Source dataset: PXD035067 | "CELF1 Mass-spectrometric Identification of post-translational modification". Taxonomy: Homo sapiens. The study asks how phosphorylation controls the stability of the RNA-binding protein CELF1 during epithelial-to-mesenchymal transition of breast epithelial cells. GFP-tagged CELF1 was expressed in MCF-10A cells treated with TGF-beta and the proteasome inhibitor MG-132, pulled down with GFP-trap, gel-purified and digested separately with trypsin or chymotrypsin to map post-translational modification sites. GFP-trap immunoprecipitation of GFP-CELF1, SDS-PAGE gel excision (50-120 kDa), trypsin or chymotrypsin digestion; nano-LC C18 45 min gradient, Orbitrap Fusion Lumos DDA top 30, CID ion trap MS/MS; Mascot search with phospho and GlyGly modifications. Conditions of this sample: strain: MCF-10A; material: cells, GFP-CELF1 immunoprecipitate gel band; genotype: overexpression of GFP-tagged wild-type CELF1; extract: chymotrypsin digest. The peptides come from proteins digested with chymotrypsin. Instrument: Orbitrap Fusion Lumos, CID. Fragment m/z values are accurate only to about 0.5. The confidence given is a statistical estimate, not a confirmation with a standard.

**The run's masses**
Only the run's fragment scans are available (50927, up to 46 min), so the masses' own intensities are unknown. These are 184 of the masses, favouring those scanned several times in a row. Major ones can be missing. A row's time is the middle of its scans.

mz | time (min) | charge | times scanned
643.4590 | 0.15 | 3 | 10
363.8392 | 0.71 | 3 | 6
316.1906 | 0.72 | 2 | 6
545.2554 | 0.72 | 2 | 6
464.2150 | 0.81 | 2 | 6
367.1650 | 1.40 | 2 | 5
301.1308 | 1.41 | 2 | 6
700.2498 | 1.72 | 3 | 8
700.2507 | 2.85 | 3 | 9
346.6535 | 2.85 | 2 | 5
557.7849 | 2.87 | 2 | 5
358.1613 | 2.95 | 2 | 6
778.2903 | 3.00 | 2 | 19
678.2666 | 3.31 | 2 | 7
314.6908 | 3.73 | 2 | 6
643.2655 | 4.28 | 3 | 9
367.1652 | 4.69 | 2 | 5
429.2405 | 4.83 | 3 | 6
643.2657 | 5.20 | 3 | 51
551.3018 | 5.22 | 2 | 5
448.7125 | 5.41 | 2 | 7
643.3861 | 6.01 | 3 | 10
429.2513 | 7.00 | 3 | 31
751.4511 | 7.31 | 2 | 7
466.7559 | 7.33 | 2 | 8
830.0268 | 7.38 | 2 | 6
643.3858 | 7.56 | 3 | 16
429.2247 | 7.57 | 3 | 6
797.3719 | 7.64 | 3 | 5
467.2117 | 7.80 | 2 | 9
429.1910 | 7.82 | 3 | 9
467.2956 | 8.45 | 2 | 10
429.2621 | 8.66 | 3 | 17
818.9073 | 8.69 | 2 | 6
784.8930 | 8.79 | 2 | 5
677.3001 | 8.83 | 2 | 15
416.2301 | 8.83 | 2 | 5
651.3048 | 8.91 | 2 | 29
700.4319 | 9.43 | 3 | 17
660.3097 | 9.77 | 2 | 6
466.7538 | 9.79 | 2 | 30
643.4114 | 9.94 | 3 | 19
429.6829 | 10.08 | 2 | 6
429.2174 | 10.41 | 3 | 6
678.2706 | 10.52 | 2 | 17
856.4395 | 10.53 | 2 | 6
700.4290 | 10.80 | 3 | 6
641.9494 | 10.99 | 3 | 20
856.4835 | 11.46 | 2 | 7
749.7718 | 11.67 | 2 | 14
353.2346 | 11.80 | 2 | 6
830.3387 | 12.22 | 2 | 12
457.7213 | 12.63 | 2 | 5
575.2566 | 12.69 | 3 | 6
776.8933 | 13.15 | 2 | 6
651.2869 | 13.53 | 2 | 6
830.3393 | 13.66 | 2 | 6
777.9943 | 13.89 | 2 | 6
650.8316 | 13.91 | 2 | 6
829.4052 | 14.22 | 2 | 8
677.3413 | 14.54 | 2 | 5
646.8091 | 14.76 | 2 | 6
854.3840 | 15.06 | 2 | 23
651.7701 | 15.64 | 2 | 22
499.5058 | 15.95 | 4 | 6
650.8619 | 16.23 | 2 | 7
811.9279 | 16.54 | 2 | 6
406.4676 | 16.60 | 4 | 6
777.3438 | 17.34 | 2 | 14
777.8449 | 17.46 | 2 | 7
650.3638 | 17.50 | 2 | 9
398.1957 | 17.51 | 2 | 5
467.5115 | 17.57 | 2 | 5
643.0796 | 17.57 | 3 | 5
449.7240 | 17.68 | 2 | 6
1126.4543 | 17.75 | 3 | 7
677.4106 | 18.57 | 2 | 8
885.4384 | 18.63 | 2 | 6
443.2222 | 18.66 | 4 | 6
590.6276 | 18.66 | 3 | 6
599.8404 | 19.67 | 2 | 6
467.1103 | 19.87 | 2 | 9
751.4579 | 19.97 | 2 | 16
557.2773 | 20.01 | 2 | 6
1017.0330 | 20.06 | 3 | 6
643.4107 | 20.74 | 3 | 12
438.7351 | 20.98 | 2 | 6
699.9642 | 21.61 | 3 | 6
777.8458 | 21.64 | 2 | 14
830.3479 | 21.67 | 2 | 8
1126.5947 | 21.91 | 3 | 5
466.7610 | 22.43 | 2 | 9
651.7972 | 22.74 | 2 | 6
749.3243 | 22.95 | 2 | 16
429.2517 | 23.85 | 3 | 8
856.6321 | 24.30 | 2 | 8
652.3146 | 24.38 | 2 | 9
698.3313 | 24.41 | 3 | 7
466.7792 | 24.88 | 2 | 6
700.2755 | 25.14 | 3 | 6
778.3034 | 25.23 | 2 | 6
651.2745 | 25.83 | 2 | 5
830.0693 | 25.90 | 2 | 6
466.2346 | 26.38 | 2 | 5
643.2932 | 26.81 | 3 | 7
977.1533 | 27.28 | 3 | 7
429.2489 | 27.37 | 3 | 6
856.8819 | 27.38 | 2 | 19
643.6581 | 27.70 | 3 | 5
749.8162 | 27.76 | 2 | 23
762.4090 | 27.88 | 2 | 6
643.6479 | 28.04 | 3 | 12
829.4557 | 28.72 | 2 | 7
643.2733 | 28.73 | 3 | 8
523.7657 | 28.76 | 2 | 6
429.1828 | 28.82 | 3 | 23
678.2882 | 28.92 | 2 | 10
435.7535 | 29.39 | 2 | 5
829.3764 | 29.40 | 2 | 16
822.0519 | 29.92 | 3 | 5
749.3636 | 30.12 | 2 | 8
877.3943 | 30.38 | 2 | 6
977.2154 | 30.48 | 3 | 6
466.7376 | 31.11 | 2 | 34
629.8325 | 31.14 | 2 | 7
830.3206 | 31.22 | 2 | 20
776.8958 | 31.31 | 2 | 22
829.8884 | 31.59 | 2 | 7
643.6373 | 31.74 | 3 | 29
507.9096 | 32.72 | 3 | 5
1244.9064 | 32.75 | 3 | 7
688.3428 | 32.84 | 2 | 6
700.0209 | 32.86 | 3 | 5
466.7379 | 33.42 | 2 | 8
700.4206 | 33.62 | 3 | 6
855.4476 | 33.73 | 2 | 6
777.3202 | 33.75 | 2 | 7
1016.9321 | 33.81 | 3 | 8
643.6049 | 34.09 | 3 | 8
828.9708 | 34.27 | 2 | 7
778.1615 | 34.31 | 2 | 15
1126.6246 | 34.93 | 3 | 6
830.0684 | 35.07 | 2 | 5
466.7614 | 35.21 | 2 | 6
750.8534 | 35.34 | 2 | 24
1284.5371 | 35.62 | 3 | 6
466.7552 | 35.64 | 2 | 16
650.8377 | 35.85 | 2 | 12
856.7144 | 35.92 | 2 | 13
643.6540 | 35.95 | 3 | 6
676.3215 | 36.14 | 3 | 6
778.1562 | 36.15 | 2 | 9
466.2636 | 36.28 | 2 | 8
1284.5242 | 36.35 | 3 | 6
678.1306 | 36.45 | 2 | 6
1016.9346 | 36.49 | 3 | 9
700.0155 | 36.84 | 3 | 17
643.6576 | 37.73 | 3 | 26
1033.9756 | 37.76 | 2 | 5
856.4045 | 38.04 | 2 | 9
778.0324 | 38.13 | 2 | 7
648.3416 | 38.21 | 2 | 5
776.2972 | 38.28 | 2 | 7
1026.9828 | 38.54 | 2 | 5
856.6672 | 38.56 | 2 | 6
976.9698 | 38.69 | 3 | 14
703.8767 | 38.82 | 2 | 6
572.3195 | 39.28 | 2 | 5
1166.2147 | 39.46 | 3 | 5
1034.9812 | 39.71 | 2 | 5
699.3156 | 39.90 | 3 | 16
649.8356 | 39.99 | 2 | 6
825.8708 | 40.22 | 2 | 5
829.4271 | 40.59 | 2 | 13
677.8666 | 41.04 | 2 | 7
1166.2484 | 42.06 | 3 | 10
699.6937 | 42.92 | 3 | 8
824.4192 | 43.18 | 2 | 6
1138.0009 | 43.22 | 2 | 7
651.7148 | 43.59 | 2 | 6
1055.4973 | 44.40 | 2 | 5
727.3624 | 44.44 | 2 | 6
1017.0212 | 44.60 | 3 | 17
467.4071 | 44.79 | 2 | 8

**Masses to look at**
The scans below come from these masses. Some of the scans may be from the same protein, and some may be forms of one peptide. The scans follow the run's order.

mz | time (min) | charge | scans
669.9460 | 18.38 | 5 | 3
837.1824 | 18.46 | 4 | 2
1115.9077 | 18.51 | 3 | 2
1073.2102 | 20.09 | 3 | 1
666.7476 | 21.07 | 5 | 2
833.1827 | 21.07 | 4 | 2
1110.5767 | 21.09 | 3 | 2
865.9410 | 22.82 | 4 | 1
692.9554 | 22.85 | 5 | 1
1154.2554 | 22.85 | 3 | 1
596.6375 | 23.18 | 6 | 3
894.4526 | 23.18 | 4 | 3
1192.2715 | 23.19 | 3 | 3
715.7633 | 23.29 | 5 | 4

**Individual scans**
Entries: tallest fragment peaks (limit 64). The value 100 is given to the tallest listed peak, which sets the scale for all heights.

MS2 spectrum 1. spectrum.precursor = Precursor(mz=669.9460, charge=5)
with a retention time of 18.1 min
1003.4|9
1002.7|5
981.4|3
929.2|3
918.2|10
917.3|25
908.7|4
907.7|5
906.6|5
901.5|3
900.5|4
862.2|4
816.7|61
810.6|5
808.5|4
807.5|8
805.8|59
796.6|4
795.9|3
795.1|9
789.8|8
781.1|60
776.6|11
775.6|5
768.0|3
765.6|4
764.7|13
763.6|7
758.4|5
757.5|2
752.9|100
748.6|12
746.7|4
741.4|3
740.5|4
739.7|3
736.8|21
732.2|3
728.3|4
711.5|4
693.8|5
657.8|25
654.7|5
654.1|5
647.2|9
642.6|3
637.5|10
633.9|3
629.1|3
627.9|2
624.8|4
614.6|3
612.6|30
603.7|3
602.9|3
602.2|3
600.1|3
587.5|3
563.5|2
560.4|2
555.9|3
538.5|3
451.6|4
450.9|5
First choice: KVLPGMHHPIQM[Oxidation]KPADSEKNNAVEDRKLF (confidence 80%) / KVLPGM[Oxidation]HHPIQMKPADSEKNNAVEDRKLF (confidence 20%)
The site of the modification is ambiguous.
Protein: CUGBP Elav-like family member 1 (CELF1, Q92879)
Assigned peaks for the leading candidate:
752.9 → b20+++
805.8 → b14++
807.5 → y6
808.5 → y6 iso1
900.5 → b8
901.5 → b8 iso1
906.6 → y7
917.3 → y16++

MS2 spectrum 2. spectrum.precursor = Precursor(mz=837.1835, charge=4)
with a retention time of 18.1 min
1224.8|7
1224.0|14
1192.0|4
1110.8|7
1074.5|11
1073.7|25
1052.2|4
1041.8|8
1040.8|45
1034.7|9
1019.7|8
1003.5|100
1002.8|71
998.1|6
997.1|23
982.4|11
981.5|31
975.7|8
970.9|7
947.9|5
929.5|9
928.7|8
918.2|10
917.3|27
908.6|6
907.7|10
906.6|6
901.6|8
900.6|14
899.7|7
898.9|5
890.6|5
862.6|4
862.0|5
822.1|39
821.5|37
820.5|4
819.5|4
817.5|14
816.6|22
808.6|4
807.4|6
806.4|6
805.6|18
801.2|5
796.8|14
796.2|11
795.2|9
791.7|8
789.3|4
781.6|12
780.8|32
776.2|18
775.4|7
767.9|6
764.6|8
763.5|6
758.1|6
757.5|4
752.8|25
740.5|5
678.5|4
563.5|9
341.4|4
First choice: KVLPGMHHPIQM[Oxidation]KPADSEKNNAVEDRKLF (confidence 95%)
Protein: CUGBP Elav-like family member 1 (CELF1, Q92879)
Assigned peaks:
341.4 → b3
563.5 → y4
678.5 → y5
752.8 → b20+++
757.5 → b13++
763.5 → b7
807.4 → y6
900.6 → b8
901.6 → b8 iso1
906.6 → y7
907.7 → y23+++
917.3 → y16++
928.7 → b25+++
1002.8 → y26+++
1073.7 → y9-H2O or y28+++
1110.8 → b10
1224.0 → y21++

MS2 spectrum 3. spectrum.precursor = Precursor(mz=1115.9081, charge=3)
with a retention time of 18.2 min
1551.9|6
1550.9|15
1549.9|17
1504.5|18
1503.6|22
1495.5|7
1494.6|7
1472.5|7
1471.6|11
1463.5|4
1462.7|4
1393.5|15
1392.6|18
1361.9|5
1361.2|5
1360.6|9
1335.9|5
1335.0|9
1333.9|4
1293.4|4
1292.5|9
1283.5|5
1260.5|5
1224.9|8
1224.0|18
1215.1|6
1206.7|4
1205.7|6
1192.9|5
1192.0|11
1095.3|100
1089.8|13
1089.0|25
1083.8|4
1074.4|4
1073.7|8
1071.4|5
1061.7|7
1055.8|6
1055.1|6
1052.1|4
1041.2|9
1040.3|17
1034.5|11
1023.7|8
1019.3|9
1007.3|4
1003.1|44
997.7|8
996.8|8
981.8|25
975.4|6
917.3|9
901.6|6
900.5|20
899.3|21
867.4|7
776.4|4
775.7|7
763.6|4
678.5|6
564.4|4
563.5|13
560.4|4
The same neutral mass as scan 2, in a different charge state and at about the same time. Recurring here: scan 2's b7, y4, y5, y16++ and y21++.
First choice: KVLPGMHHPIQM[Oxidation]KPADSEKNNAVEDRKLF (confidence 90%)
Protein: CUGBP Elav-like family member 1 (CELF1, Q92879)
Assigned peaks:
563.5 → y4
564.4 → y4 iso1
678.5 → y5
763.6 → b7
775.7 → y13++
899.3 → b16++
917.3 → y16++
1007.3 → b18++
1040.3 → y27+++
1071.4 → b19++
1073.7 → y9-H2O or y28+++
1205.7 → y10
1206.7 → y10 iso1
1224.0 → y21++
1292.5 → y22++
1333.9 → y11
1335.0 → b24++
1360.6 → y23++
1392.6 → b25++
1503.6 → y26++
1549.9 → y13
1550.9 → y13 iso1

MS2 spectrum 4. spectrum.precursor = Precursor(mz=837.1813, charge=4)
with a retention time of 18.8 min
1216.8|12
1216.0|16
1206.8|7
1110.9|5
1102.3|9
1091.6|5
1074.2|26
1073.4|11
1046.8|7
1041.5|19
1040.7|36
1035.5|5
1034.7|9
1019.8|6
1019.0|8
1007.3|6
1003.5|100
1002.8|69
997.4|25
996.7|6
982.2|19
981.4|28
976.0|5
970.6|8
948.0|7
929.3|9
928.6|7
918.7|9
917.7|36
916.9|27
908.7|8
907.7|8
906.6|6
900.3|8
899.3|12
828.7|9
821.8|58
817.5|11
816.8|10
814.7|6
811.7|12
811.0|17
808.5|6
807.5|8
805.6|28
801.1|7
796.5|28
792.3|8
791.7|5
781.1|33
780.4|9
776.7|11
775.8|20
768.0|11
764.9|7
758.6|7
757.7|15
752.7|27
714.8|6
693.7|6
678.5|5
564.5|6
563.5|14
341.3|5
The same neutral mass as scan 3, in a different charge state. Recurring here: scan 3's b16++, b18++, y4, y5, y16++ and y27+++.
First choice: KVLPGMHHPIQM[Oxidation]KPADSEKNNAVEDRKLF (confidence 90%) / KVLPGM[Oxidation]HHPIQMKPADSEKNNAVEDRKLF (confidence 10%)
The site of the modification is ambiguous.
Protein: CUGBP Elav-like family member 1 (CELF1, Q92879)
Assigned peaks for the leading candidate:
341.3 → b3
563.5 → y4
564.5 → y4 iso1
678.5 → y5
752.7 → b20+++
757.7 → b13++
807.5 → y6
899.3 → b16++
906.6 → y7
907.7 → y23+++
916.9 → y16++
981.4 → y17++
997.4 → b9
1002.8 → y26+++
1007.3 → b18++
1040.7 → y27+++
1091.6 → y9

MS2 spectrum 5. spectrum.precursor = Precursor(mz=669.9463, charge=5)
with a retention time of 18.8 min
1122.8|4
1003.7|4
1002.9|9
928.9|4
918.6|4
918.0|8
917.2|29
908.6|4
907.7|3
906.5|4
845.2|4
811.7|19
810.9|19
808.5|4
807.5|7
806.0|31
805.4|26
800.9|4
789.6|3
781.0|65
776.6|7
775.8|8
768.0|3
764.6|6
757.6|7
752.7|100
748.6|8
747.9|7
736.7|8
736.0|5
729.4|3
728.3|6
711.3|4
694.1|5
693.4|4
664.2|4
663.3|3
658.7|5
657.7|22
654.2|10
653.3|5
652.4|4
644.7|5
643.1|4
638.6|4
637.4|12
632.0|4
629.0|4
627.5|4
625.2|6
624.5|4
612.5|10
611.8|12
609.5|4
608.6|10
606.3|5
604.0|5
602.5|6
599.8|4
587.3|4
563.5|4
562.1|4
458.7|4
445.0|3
Same neutral mass as scan 4, at another charge and at about the same time. A modification may sit on another residue here, which would move the fragments between the two sites. Shared peaks include scan 4's b20+++, y4, y6, y7, y16++ and y26+++.
First choice: KVLPGM[Oxidation]HHPIQMKPADSEKNNAVEDRKLF (confidence 65%) / KVLPGMHHPIQM[Oxidation]KPADSEKNNAVEDRKLF (confidence 20%)
The site of the modification is ambiguous.
Protein: CUGBP Elav-like family member 1 (CELF1, Q92879)
Assigned peaks for the leading candidate:
563.5 → y4
611.8 → y16+++
752.7 → b20+++
775.8 → y13++
806.0 → b14++
807.5 → y6
808.5 → y6 iso1
810.9 → y21+++
906.5 → y7
917.2 → y16++
1002.9 → y26+++

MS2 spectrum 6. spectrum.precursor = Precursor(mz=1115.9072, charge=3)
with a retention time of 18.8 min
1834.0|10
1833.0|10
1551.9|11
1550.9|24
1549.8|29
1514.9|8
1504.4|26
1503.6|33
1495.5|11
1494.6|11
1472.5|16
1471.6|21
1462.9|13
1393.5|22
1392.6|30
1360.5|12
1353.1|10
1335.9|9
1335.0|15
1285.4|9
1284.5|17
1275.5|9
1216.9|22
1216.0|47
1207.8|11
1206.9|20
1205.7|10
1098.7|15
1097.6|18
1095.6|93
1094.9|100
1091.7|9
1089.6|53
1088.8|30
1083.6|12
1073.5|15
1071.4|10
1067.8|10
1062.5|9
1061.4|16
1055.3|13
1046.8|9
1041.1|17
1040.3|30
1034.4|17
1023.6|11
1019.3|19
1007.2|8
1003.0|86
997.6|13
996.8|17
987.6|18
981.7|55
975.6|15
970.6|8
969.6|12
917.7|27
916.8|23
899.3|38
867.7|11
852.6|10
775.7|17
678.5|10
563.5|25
The same precursor as scan 3. A modification may sit on another residue here, which would move the fragments between the two sites. Shared peaks include that scan's b25++, y4, y5, y10, y13, y13++, y26++ and y27+++.
First choice: KVLPGM[Oxidation]HHPIQMKPADSEKNNAVEDRKLF (confidence 65%) / KVLPGMHHPIQM[Oxidation]KPADSEKNNAVEDRKLF (confidence 20%)
The site of the modification is ambiguous.
Protein: CUGBP Elav-like family member 1 (CELF1, Q92879)
Assigned peaks for the leading candidate:
563.5 → y4
678.5 → y5
775.7 → y13++
899.3 → b16++
1007.2 → b18++
1040.3 → y27+++
1046.8 → y18++
1071.4 → b19++
1073.5 → y28+++ or y9-H2O
1091.7 → y9
1205.7 → y10
1206.9 → y21-H2O++
1216.0 → y21++
1284.5 → y22++
1335.0 → b24++
1353.1 → y23++
1392.6 → b25++
1462.9 → y12
1503.6 → y26++
1549.8 → y13
1550.9 → y13 iso1
1833.0 → y16
1834.0 → y16 iso1

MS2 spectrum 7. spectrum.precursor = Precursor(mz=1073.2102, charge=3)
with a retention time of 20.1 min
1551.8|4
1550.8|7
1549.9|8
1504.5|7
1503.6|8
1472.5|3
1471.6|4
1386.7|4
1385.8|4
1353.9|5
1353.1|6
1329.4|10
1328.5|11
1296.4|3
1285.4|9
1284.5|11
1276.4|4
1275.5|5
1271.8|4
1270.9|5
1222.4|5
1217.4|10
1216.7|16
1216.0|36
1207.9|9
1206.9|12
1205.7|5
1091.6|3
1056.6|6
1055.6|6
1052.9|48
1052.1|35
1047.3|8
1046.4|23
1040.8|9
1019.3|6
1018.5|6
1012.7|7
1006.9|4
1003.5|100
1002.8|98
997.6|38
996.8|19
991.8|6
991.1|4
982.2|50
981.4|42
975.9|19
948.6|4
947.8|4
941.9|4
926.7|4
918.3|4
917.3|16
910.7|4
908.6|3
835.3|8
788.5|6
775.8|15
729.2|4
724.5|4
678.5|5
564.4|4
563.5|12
Relative to scan 4, this peptide measures about 128.09 Da lighter. Recurring here: that scan's y4, y5, y9, y16++, y17++ and y26+++.
First choice: VLPGM[Oxidation]HHPIQMKPADSEKNNAVEDRKLF (confidence 85%)
Protein: CUGBP Elav-like family member 1 (CELF1, Q92879)
Assigned peaks:
563.5 → y4
564.4 → y4 iso1
678.5 → y5
775.8 → y13++
788.5 → b7
917.3 → y16++
981.4 → y17++
1002.8 → y26+++
1046.4 → y18++
1091.6 → y9
1205.7 → y10
1216.0 → y21++
1284.5 → y22++
1328.5 → b24++
1385.8 → b12
1386.7 → b12 iso1
1549.9 → y13
1550.8 → y13 iso1

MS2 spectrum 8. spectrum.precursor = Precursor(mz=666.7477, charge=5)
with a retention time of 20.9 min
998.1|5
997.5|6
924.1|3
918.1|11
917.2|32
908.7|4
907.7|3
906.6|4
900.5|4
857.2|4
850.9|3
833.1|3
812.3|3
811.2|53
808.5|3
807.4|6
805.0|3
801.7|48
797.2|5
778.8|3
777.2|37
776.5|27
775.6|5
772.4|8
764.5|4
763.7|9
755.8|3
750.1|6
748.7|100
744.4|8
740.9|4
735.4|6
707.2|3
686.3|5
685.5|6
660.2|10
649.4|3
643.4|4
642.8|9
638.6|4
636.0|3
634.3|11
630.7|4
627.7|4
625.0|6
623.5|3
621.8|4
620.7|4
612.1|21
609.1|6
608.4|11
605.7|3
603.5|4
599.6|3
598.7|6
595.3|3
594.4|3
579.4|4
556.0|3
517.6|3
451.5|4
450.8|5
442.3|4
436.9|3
Relative to scan 4, this peptide measures about 15.99 Da lighter. Recurring here: scan 4's y6, y7 and y16++.
First choice: KVLPGMHHPIQMKPADSEKNNAVEDRKLF (confidence 90%)
Protein: CUGBP Elav-like family member 1 (CELF1, Q92879)
Assigned peaks:
608.4 → b6-H2O
763.7 → b7
764.5 → b7 iso1
807.4 → y6
808.5 → y6 iso1
811.2 → y21+++
900.5 → b8
906.6 → y7
907.7 → y7 iso1
917.2 → y16++

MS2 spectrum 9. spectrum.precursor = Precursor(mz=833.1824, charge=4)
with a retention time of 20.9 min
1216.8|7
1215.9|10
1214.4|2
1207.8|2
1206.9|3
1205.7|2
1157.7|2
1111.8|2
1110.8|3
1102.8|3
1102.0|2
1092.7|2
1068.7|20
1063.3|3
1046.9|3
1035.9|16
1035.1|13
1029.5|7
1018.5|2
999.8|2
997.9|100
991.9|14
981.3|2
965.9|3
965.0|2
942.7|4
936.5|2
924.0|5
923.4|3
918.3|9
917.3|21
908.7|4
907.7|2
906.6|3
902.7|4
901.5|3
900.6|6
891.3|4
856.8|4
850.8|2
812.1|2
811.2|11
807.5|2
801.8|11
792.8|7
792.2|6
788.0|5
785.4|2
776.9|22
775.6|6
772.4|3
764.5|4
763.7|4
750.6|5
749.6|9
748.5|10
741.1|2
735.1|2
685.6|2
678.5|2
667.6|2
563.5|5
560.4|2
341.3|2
Same neutral mass as scan 8, at another charge and at about the same time. The peaks in common include that scan's b7, b8, y6, y7, y16++ and y21+++.
First choice: KVLPGMHHPIQMKPADSEKNNAVEDRKLF (confidence 99%)
Protein: CUGBP Elav-like family member 1 (CELF1, Q92879)
Assigned peaks:
341.3 → b3
563.5 → y4
678.5 → y5
685.6 → b12++
763.7 → b7
807.5 → y6
811.2 → y21+++
891.3 → b16++
900.6 → b8
901.5 → b8 iso1
906.6 → y7
917.3 → y16++
981.3 → y17++
1035.1 → y27+++
1046.9 → y18++
1063.3 → b19++
1215.9 → y21++

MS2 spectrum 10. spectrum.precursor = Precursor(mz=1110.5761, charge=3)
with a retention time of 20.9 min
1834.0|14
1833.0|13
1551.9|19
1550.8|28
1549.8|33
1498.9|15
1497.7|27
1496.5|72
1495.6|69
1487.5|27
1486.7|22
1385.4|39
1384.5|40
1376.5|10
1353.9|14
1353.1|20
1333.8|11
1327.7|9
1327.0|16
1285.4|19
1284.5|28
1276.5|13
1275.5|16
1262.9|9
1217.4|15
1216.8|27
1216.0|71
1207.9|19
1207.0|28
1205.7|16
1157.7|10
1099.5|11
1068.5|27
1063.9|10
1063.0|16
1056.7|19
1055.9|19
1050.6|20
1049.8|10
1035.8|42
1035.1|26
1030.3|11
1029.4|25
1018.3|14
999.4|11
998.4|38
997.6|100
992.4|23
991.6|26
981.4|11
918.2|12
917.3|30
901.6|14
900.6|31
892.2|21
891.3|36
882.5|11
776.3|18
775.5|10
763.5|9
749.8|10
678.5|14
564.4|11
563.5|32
Same neutral mass as scan 9, at another charge and at about the same time. The peaks in common include that scan's b8, b16++, b19++, y4, y5, y17++, y21++ and y27+++.
First choice: KVLPGMHHPIQMKPADSEKNNAVEDRKLF (confidence 90%)
Protein: CUGBP Elav-like family member 1 (CELF1, Q92879)
Assigned peaks:
563.5 → y4
564.4 → y4 iso1
678.5 → y5
763.5 → b7
775.5 → y13++
891.3 → b16++
900.6 → b8
901.6 → b8 iso1
917.3 → y16++ or b25-H2O+++
981.4 → y17++
997.6 → b9
1035.1 → y27+++
1055.9 → b28+++
1063.0 → b19++
1205.7 → y10
1216.0 → y21++
1284.5 → y22++
1327.0 → b24++
1333.8 → y11
1353.1 → y23++
1384.5 → b25++
1495.6 → y26++
1549.8 → y13
1550.8 → y13 iso1
1833.0 → y16
1834.0 → y16 iso1

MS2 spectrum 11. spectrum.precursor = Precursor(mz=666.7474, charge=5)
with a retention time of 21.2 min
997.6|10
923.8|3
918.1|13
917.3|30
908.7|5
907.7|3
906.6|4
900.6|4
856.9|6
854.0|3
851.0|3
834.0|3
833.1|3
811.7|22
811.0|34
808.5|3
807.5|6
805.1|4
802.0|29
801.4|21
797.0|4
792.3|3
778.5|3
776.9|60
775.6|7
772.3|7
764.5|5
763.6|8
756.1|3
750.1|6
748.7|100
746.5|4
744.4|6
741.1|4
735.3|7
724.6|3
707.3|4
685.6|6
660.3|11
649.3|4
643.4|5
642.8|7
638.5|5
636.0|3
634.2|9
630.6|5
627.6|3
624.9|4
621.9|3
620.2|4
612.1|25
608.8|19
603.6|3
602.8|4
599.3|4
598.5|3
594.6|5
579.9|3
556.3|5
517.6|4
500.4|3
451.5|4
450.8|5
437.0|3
The same neutral mass as scan 9, at another charge and at about the same time. The peaks in common include that scan's b7, b8, y6, y7, y16++ and y21+++.
First choice: KVLPGMHHPIQMKPADSEKNNAVEDRKLF (confidence 90%)
Protein: CUGBP Elav-like family member 1 (CELF1, Q92879)
Assigned peaks:
612.1 → y16+++
763.6 → b7
764.5 → b7 iso1
807.5 → y6
808.5 → y6 iso1
811.0 → y21+++
900.6 → b8
906.6 → y7
917.3 → y16++
997.6 → b9

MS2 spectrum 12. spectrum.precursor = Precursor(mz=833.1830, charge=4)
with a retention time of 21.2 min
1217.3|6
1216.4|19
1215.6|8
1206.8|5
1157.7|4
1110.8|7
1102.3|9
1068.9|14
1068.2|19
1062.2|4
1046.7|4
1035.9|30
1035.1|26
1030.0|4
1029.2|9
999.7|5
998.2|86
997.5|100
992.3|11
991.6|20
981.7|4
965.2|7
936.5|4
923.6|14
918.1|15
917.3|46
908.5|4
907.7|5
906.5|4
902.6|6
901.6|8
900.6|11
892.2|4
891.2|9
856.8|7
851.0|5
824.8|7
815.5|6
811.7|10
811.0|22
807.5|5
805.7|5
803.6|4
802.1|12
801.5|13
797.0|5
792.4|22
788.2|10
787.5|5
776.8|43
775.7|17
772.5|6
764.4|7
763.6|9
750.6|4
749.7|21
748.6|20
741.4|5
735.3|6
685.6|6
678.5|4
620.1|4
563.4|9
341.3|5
The same neutral mass as scan 8, at another charge and at about the same time. Recurring here: scan 8's b7, b8, y6, y7, y16++ and y21+++.
First choice: KVLPGMHHPIQMKPADSEKNNAVEDRKLF (confidence 99%)
Protein: CUGBP Elav-like family member 1 (CELF1, Q92879)
Assigned peaks:
341.3 → b3
563.4 → y4
678.5 → y5
685.6 → b12++
749.7 → b13++
763.6 → b7
775.7 → y13++
807.5 → y6
811.0 → y21+++
891.2 → b16++
900.6 → b8
901.6 → b8 iso1
906.5 → y7
917.3 → y16++
997.5 → b9 or y26+++
1035.1 → y27+++
1046.7 → y18++
1068.2 → y28+++
1215.6 → y21++

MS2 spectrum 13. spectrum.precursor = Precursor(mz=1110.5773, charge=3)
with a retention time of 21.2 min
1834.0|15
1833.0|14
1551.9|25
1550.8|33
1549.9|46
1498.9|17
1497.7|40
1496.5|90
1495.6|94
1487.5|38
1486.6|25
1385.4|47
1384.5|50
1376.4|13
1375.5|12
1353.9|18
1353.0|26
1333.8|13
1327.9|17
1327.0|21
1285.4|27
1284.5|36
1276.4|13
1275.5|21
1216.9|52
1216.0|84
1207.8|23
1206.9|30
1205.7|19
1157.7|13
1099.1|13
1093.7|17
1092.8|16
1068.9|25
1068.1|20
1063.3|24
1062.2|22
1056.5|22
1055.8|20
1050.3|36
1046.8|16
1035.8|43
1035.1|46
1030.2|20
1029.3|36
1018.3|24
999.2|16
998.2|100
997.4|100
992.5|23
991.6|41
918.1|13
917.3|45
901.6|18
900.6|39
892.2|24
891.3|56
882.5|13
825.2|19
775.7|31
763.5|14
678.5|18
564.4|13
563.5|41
Same precursor as scan 10 and at about the same time. Shared peaks include that scan's y13, y13++, y16, y21++, y22++, y23++, y26++ and y27+++.
First choice: KVLPGMHHPIQMKPADSEKNNAVEDRKLF (confidence 90%)
Protein: CUGBP Elav-like family member 1 (CELF1, Q92879)
Assigned peaks:
563.5 → y4
564.4 → y4 iso1
678.5 → y5
763.5 → b7
775.7 → y13++
891.3 → b16++
900.6 → b8
901.6 → b8 iso1
917.3 → y16++
1035.1 → y27+++
1046.8 → y18++
1055.8 → b28+++
1063.3 → b19++
1068.1 → y28+++
1092.8 → b10-H2O
1093.7 → b10-NH3
1205.7 → y10
1206.9 → y21-H2O++
1216.0 → y21++
1284.5 → y22++
1327.0 → b24++
1333.8 → y11
1353.0 → y23++
1384.5 → b25++
1495.6 → y26++
1549.9 → y13
1550.8 → y13 iso1
1833.0 → y16
1834.0 → y16 iso1

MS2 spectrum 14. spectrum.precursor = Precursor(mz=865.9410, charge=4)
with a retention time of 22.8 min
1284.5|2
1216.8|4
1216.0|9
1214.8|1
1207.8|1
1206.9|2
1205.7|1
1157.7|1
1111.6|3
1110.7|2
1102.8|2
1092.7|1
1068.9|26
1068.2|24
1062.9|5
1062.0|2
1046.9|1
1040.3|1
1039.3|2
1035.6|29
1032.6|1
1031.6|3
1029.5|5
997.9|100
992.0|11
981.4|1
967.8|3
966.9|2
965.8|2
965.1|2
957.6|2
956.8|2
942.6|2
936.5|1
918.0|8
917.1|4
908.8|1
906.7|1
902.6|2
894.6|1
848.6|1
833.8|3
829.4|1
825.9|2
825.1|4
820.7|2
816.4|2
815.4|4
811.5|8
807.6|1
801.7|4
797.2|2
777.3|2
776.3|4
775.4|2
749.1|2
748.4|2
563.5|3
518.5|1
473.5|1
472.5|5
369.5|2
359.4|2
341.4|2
Compared with scan 13, the neutral mass is about 131.02 Da heavier. The peaks in common include scan 13's y4, y13++, y16++, y21++ and y28+++. Moved by the same mass: that scan's b8 to 1031.6 (b9 here).
First choice: MKVLPGMHHPIQMKPADSEKNNAVEDRKLF (confidence 99%)
Protein: CUGBP Elav-like family member 1 (CELF1, Q92879)
Assigned peaks:
472.5 → b4
473.5 → b4 iso1
563.5 → y4
775.4 → y13++
917.1 → y16++
965.1 → y25+++
1031.6 → b9
1032.6 → b9 iso1
1068.2 → y28+++
1216.0 → y21++

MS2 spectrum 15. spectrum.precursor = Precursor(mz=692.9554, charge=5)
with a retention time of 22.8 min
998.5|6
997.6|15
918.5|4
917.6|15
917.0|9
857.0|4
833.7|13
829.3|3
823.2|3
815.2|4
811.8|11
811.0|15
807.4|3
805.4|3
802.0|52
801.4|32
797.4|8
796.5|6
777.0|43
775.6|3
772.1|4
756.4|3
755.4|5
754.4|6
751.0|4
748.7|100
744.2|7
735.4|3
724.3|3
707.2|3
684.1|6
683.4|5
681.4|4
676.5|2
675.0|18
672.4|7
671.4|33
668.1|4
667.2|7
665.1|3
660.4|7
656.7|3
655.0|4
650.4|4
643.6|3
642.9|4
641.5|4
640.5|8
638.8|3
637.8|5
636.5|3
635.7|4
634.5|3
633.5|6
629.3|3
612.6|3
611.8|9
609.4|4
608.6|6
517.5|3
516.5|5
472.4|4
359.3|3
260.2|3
Against scan 12, this peptide measures about 131.04 Da heavier. The peaks in common include that scan's y6, y16++ and y21+++. Moved by the same mass: scan 12's b3 to 472.4 (b4 here).
First choice: MKVLPGMHHPIQMKPADSEKNNAVEDRKLF (confidence 90%)
Protein: CUGBP Elav-like family member 1 (CELF1, Q92879)
Assigned peaks:
260.2 → b2
359.3 → b3
472.4 → b4
611.8 → y16+++
807.4 → y6
811.0 → y21+++
917.0 → y16++
997.6 → y26+++

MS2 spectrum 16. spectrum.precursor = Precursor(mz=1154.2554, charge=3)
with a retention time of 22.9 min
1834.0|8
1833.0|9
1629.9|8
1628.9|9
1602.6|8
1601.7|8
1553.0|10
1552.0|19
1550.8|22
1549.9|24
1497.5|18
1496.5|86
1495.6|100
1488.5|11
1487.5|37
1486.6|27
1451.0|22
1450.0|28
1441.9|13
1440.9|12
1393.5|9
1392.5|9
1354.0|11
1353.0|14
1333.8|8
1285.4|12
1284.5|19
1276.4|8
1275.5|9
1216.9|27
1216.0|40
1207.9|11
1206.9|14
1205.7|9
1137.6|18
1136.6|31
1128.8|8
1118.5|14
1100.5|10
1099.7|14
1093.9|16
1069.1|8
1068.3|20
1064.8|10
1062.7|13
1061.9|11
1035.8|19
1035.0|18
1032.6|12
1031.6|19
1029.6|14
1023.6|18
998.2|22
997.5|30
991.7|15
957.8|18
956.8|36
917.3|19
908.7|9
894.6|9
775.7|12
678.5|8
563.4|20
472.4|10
Same neutral mass as scan 15, in a different charge state and at about the same time. Recurring here: scan 15's b4, y16++ and y26+++.
First choice: MKVLPGMHHPIQMKPADSEKNNAVEDRKLF (confidence 90%)
Protein: CUGBP Elav-like family member 1 (CELF1, Q92879)
Assigned peaks:
472.4 → b4
563.4 → y4
678.5 → y5
775.7 → y13++
894.6 → b8
917.3 → y16++
956.8 → b17++
997.5 → y26+++
1031.6 → b9
1032.6 → b9 iso1
1035.0 → y27+++
1064.8 → b19++
1068.3 → y28+++
1205.7 → y10
1216.0 → y21++
1284.5 → y22++
1333.8 → y11
1353.0 → y23++
1392.5 → b25++
1440.9 → b26-H2O++
1450.0 → b26++
1495.6 → y26++
1549.9 → y13
1550.8 → y13 iso1
1601.7 → y28++
1628.9 → b14
1629.9 → b14 iso1
1833.0 → y16
1834.0 → y16 iso1

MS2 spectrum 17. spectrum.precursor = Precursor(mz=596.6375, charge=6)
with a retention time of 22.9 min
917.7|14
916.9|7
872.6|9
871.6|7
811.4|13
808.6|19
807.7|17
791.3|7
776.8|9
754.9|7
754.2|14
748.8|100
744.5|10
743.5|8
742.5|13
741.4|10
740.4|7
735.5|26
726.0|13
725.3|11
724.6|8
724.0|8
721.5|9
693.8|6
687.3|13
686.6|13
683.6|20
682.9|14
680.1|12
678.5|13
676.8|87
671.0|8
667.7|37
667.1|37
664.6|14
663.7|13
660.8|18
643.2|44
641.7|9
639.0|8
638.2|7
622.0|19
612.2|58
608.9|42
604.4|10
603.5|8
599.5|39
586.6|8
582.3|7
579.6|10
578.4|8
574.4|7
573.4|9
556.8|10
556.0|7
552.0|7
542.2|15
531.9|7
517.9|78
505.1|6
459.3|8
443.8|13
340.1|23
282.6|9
Relative to scan 12, this peptide measures about 245.08 Da heavier. The peaks in common include scan 12's y5 and y6. Moved by the same mass: that scan's b3 to 586.6 (b5 here).
First choice: NMKVLPGMHHPIQMKPADSEKNNAVEDRKLF (confidence 99%)
Protein: CUGBP Elav-like family member 1 (CELF1, Q92879)
Assigned peaks:
505.1 → b9++
586.6 → b5
603.5 → y10++
622.0 → b11++
667.7 → y11++
678.5 → y5
683.6 → b6
740.4 → b7
807.7 → y6
871.6 → b8

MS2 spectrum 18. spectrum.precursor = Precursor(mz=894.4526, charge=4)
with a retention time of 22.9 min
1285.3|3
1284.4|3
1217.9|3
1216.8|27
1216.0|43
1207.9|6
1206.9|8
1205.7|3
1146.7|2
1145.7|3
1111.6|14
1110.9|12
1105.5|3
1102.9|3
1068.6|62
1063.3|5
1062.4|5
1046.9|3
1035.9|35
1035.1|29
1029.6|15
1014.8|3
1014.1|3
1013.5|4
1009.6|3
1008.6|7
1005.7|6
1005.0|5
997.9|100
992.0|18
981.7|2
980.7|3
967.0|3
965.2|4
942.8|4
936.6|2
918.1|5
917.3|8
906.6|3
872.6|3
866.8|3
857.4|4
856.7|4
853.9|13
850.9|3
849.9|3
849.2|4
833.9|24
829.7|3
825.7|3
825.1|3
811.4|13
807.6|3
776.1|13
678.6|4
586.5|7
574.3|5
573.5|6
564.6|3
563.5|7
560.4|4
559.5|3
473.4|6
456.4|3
Against scan 16, this peptide measures about 114.04 Da heavier. Shared peaks include that scan's y4, y10, y16++, y21++, y22++ and y27+++. Moved by the same mass: that scan's b4 to 586.5 (b5 here), b8 to 1008.6 (b9 here), b9 to 1145.7 (b10 here).
First choice: NMKVLPGMHHPIQMKPADSEKNNAVEDRKLF (confidence 99%)
Protein: CUGBP Elav-like family member 1 (CELF1, Q92879)
Assigned peaks:
473.4 → b4
563.5 → y4
564.6 → y4 iso1
586.5 → b5
807.6 → y6
906.6 → y7
917.3 → y16++
1008.6 → b9
1009.6 → b9 iso1
1035.1 → y27+++
1110.9 → y19++ or y29+++
1145.7 → b10
1146.7 → b10 iso1
1205.7 → y10
1206.9 → y21-H2O++
1216.0 → y21++
1284.4 → y22++

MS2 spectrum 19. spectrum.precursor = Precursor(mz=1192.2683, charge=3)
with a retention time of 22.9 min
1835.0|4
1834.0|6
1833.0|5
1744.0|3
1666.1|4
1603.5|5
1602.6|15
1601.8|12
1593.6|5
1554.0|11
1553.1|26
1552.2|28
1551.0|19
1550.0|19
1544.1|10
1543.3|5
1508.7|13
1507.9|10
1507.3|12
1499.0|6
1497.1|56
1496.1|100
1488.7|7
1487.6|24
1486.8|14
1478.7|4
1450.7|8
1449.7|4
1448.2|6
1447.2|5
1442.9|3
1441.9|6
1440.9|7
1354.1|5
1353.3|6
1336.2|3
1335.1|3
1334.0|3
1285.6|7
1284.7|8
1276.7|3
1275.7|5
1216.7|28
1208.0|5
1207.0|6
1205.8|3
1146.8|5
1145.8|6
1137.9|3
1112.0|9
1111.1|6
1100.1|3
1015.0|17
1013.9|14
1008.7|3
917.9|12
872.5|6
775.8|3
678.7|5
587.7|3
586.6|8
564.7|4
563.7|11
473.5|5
Same neutral mass as scan 18, at another charge and at about the same time. Shared peaks include scan 18's b4, b5, b9, b10, y4, y10 and y22++.
First choice: NMKVLPGMHHPIQMKPADSEKNNAVEDRKLF (confidence 90%)
Protein: CUGBP Elav-like family member 1 (CELF1, Q92879)
Assigned peaks:
473.5 → b4
563.7 → y4
564.7 → y4 iso1
586.6 → b5
587.7 → b5 iso1
775.8 → y13++
1008.7 → b9
1013.9 → b18++
1145.8 → b10
1146.8 → b10 iso1
1205.8 → y10
1207.0 → y21-H2O++
1284.7 → y22++
1334.0 → y11
1335.1 → y11 iso1
1449.7 → b26++
1550.0 → y13
1551.0 → y13 iso1
1552.2 → y27++
1601.8 → y28++
1833.0 → y16
1834.0 → y16 iso1

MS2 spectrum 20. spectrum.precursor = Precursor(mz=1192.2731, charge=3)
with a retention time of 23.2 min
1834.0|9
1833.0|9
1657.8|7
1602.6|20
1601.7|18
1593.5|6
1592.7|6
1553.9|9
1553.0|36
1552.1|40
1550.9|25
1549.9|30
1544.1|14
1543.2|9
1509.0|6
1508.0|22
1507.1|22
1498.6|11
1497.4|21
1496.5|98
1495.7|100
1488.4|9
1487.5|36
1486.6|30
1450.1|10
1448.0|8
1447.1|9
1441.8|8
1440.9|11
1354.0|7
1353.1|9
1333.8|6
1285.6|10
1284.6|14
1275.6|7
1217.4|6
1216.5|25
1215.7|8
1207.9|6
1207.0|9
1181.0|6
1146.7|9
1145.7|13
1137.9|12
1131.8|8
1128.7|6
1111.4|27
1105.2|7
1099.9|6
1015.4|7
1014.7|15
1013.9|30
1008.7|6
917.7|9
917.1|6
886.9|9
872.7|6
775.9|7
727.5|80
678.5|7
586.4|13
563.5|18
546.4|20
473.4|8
Same precursor as scan 19 and at about the same time. Shared peaks include scan 19's b18++, y4, y11, y13, y16, y22++, y27++ and y28++.
First choice: NMKVLPGMHHPIQMKPADSEKNNAVEDRKLF (confidence 90%)
Protein: CUGBP Elav-like family member 1 (CELF1, Q92879)
Assigned peaks:
473.4 → b4
546.4 → y9++ or y4-NH3
563.5 → y4
586.4 → b5
678.5 → y5
917.1 → y16++
1008.7 → b9
1013.9 → b18++
1099.9 → b29+++
1128.7 → b10-NH3
1145.7 → b10
1146.7 → b10 iso1
1207.0 → y21-H2O++
1215.7 → y21++
1284.6 → y22++
1333.8 → y11
1353.1 → y23++
1447.1 → y25++
1495.7 → y26++
1507.1 → b27++
1549.9 → y13
1550.9 → y13 iso1
1552.1 → y27++
1601.7 → y28++
1833.0 → y16
1834.0 → y16 iso1

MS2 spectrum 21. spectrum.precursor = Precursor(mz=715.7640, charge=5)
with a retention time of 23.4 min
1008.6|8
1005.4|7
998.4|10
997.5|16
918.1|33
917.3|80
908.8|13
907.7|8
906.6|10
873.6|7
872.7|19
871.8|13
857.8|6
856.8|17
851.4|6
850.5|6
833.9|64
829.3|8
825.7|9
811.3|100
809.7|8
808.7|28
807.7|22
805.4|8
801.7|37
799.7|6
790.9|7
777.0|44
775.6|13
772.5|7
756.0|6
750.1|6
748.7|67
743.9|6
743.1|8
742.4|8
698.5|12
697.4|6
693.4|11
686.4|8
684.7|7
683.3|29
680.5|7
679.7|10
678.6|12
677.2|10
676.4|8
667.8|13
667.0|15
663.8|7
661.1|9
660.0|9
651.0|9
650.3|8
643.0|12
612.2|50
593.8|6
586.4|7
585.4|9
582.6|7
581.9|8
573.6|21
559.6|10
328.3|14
The same neutral mass as scan 17, at another charge. The peaks in common include scan 17's b8, y5 and y6.
First choice: NMKVLPGMHHPIQMKPADSEKNNAVEDRKLF (confidence 90%)
Protein: CUGBP Elav-like family member 1 (CELF1, Q92879)
Assigned peaks:
573.6 → b10++ or y15-H2O+++
678.6 → y5
698.5 → y18+++
775.6 → y13++
807.7 → y6
856.8 → y22+++
871.8 → b8
906.6 → y7
917.3 → y16++
997.5 → y26+++
1008.6 → b9

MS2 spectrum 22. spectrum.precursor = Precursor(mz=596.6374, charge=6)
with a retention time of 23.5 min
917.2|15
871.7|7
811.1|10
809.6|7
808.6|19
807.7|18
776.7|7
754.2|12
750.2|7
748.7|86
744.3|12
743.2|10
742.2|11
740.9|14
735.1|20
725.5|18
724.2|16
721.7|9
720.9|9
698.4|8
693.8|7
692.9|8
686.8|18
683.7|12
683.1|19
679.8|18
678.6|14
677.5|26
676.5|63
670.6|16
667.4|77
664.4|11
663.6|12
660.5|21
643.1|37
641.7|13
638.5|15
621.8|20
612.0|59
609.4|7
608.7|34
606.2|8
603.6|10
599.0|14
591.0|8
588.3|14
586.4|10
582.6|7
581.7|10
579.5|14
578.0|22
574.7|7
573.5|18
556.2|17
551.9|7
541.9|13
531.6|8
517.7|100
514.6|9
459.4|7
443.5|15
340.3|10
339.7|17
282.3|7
Same precursor as scan 17. Recurring here: that scan's b5, b11++ and y11++.
First choice: NMKVLPGMHHPIQMKPADSEKNNAVEDRKLF (confidence 99%)
Protein: CUGBP Elav-like family member 1 (CELF1, Q92879)
Assigned peaks:
282.3 → y4++
573.5 → b10++ or y15-H2O+++
586.4 → b5
612.0 → y16+++
621.8 → b11++
667.4 → y11++
676.5 → b18+++
917.2 → y16++

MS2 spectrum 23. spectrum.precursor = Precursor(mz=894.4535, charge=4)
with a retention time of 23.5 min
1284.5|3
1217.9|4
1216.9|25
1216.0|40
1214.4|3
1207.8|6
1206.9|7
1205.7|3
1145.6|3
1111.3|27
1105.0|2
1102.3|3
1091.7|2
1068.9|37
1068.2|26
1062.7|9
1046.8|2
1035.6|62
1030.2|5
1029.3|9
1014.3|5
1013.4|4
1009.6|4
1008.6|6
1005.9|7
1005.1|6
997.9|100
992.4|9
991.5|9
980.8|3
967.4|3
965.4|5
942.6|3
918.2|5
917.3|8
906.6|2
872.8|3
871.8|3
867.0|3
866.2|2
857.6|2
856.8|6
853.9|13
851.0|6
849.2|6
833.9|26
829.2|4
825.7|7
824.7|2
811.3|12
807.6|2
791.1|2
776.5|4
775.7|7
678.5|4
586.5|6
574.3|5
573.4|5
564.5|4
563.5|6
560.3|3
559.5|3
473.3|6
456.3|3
Same neutral mass as scan 21, in a different charge state and at about the same time. The peaks in common include scan 21's b9, y7 and y16++.
First choice: NMKVLPGMHHPIQMKPADSEKNNAVEDRKLF (confidence 99%)
Protein: CUGBP Elav-like family member 1 (CELF1, Q92879)
Assigned peaks:
473.3 → b4
563.5 → y4
586.5 → b5
906.6 → y7
917.3 → y16++
1008.6 → b9
1009.6 → b9 iso1
1068.2 → y28+++
1091.7 → y9
1145.6 → b10
1205.7 → y10
1216.0 → y21++

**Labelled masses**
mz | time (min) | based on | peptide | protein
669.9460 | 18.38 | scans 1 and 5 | KVLPGMHHPIQM[Oxidation]KPADSEKNNAVEDRKLF (site uncertain) | CELF1
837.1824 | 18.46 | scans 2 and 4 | KVLPGMHHPIQM[Oxidation]KPADSEKNNAVEDRKLF | CELF1
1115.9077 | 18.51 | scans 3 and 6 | KVLPGMHHPIQM[Oxidation]KPADSEKNNAVEDRKLF | CELF1
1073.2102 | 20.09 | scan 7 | VLPGM[Oxidation]HHPIQMKPADSEKNNAVEDRKLF | CELF1
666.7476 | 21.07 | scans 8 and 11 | KVLPGMHHPIQMKPADSEKNNAVEDRKLF | CELF1
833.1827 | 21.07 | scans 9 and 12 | KVLPGMHHPIQMKPADSEKNNAVEDRKLF | CELF1
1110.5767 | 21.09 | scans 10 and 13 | KVLPGMHHPIQMKPADSEKNNAVEDRKLF | CELF1
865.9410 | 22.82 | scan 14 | MKVLPGMHHPIQMKPADSEKNNAVEDRKLF | CELF1
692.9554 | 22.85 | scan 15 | MKVLPGMHHPIQMKPADSEKNNAVEDRKLF | CELF1
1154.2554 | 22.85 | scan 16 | MKVLPGMHHPIQMKPADSEKNNAVEDRKLF | CELF1
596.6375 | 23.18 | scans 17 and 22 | NMKVLPGMHHPIQMKPADSEKNNAVEDRKLF | CELF1
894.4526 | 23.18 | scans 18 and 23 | NMKVLPGMHHPIQMKPADSEKNNAVEDRKLF | CELF1
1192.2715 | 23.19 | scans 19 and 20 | NMKVLPGMHHPIQMKPADSEKNNAVEDRKLF | CELF1
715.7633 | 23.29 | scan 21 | NMKVLPGMHHPIQMKPADSEKNNAVEDRKLF | CELF1

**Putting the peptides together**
- Scans 1, 2, 3, 4, 5, 6, 7, 8, 9, 10, 11, 12, 13, 14, 15, 16, 17, 18, 19, 20, 21, 22 and 23: 4 peptides of CUGBP Elav-like family member 1 (CELF1, Q92879). These scans cover residues 81-111 of its 486 residues.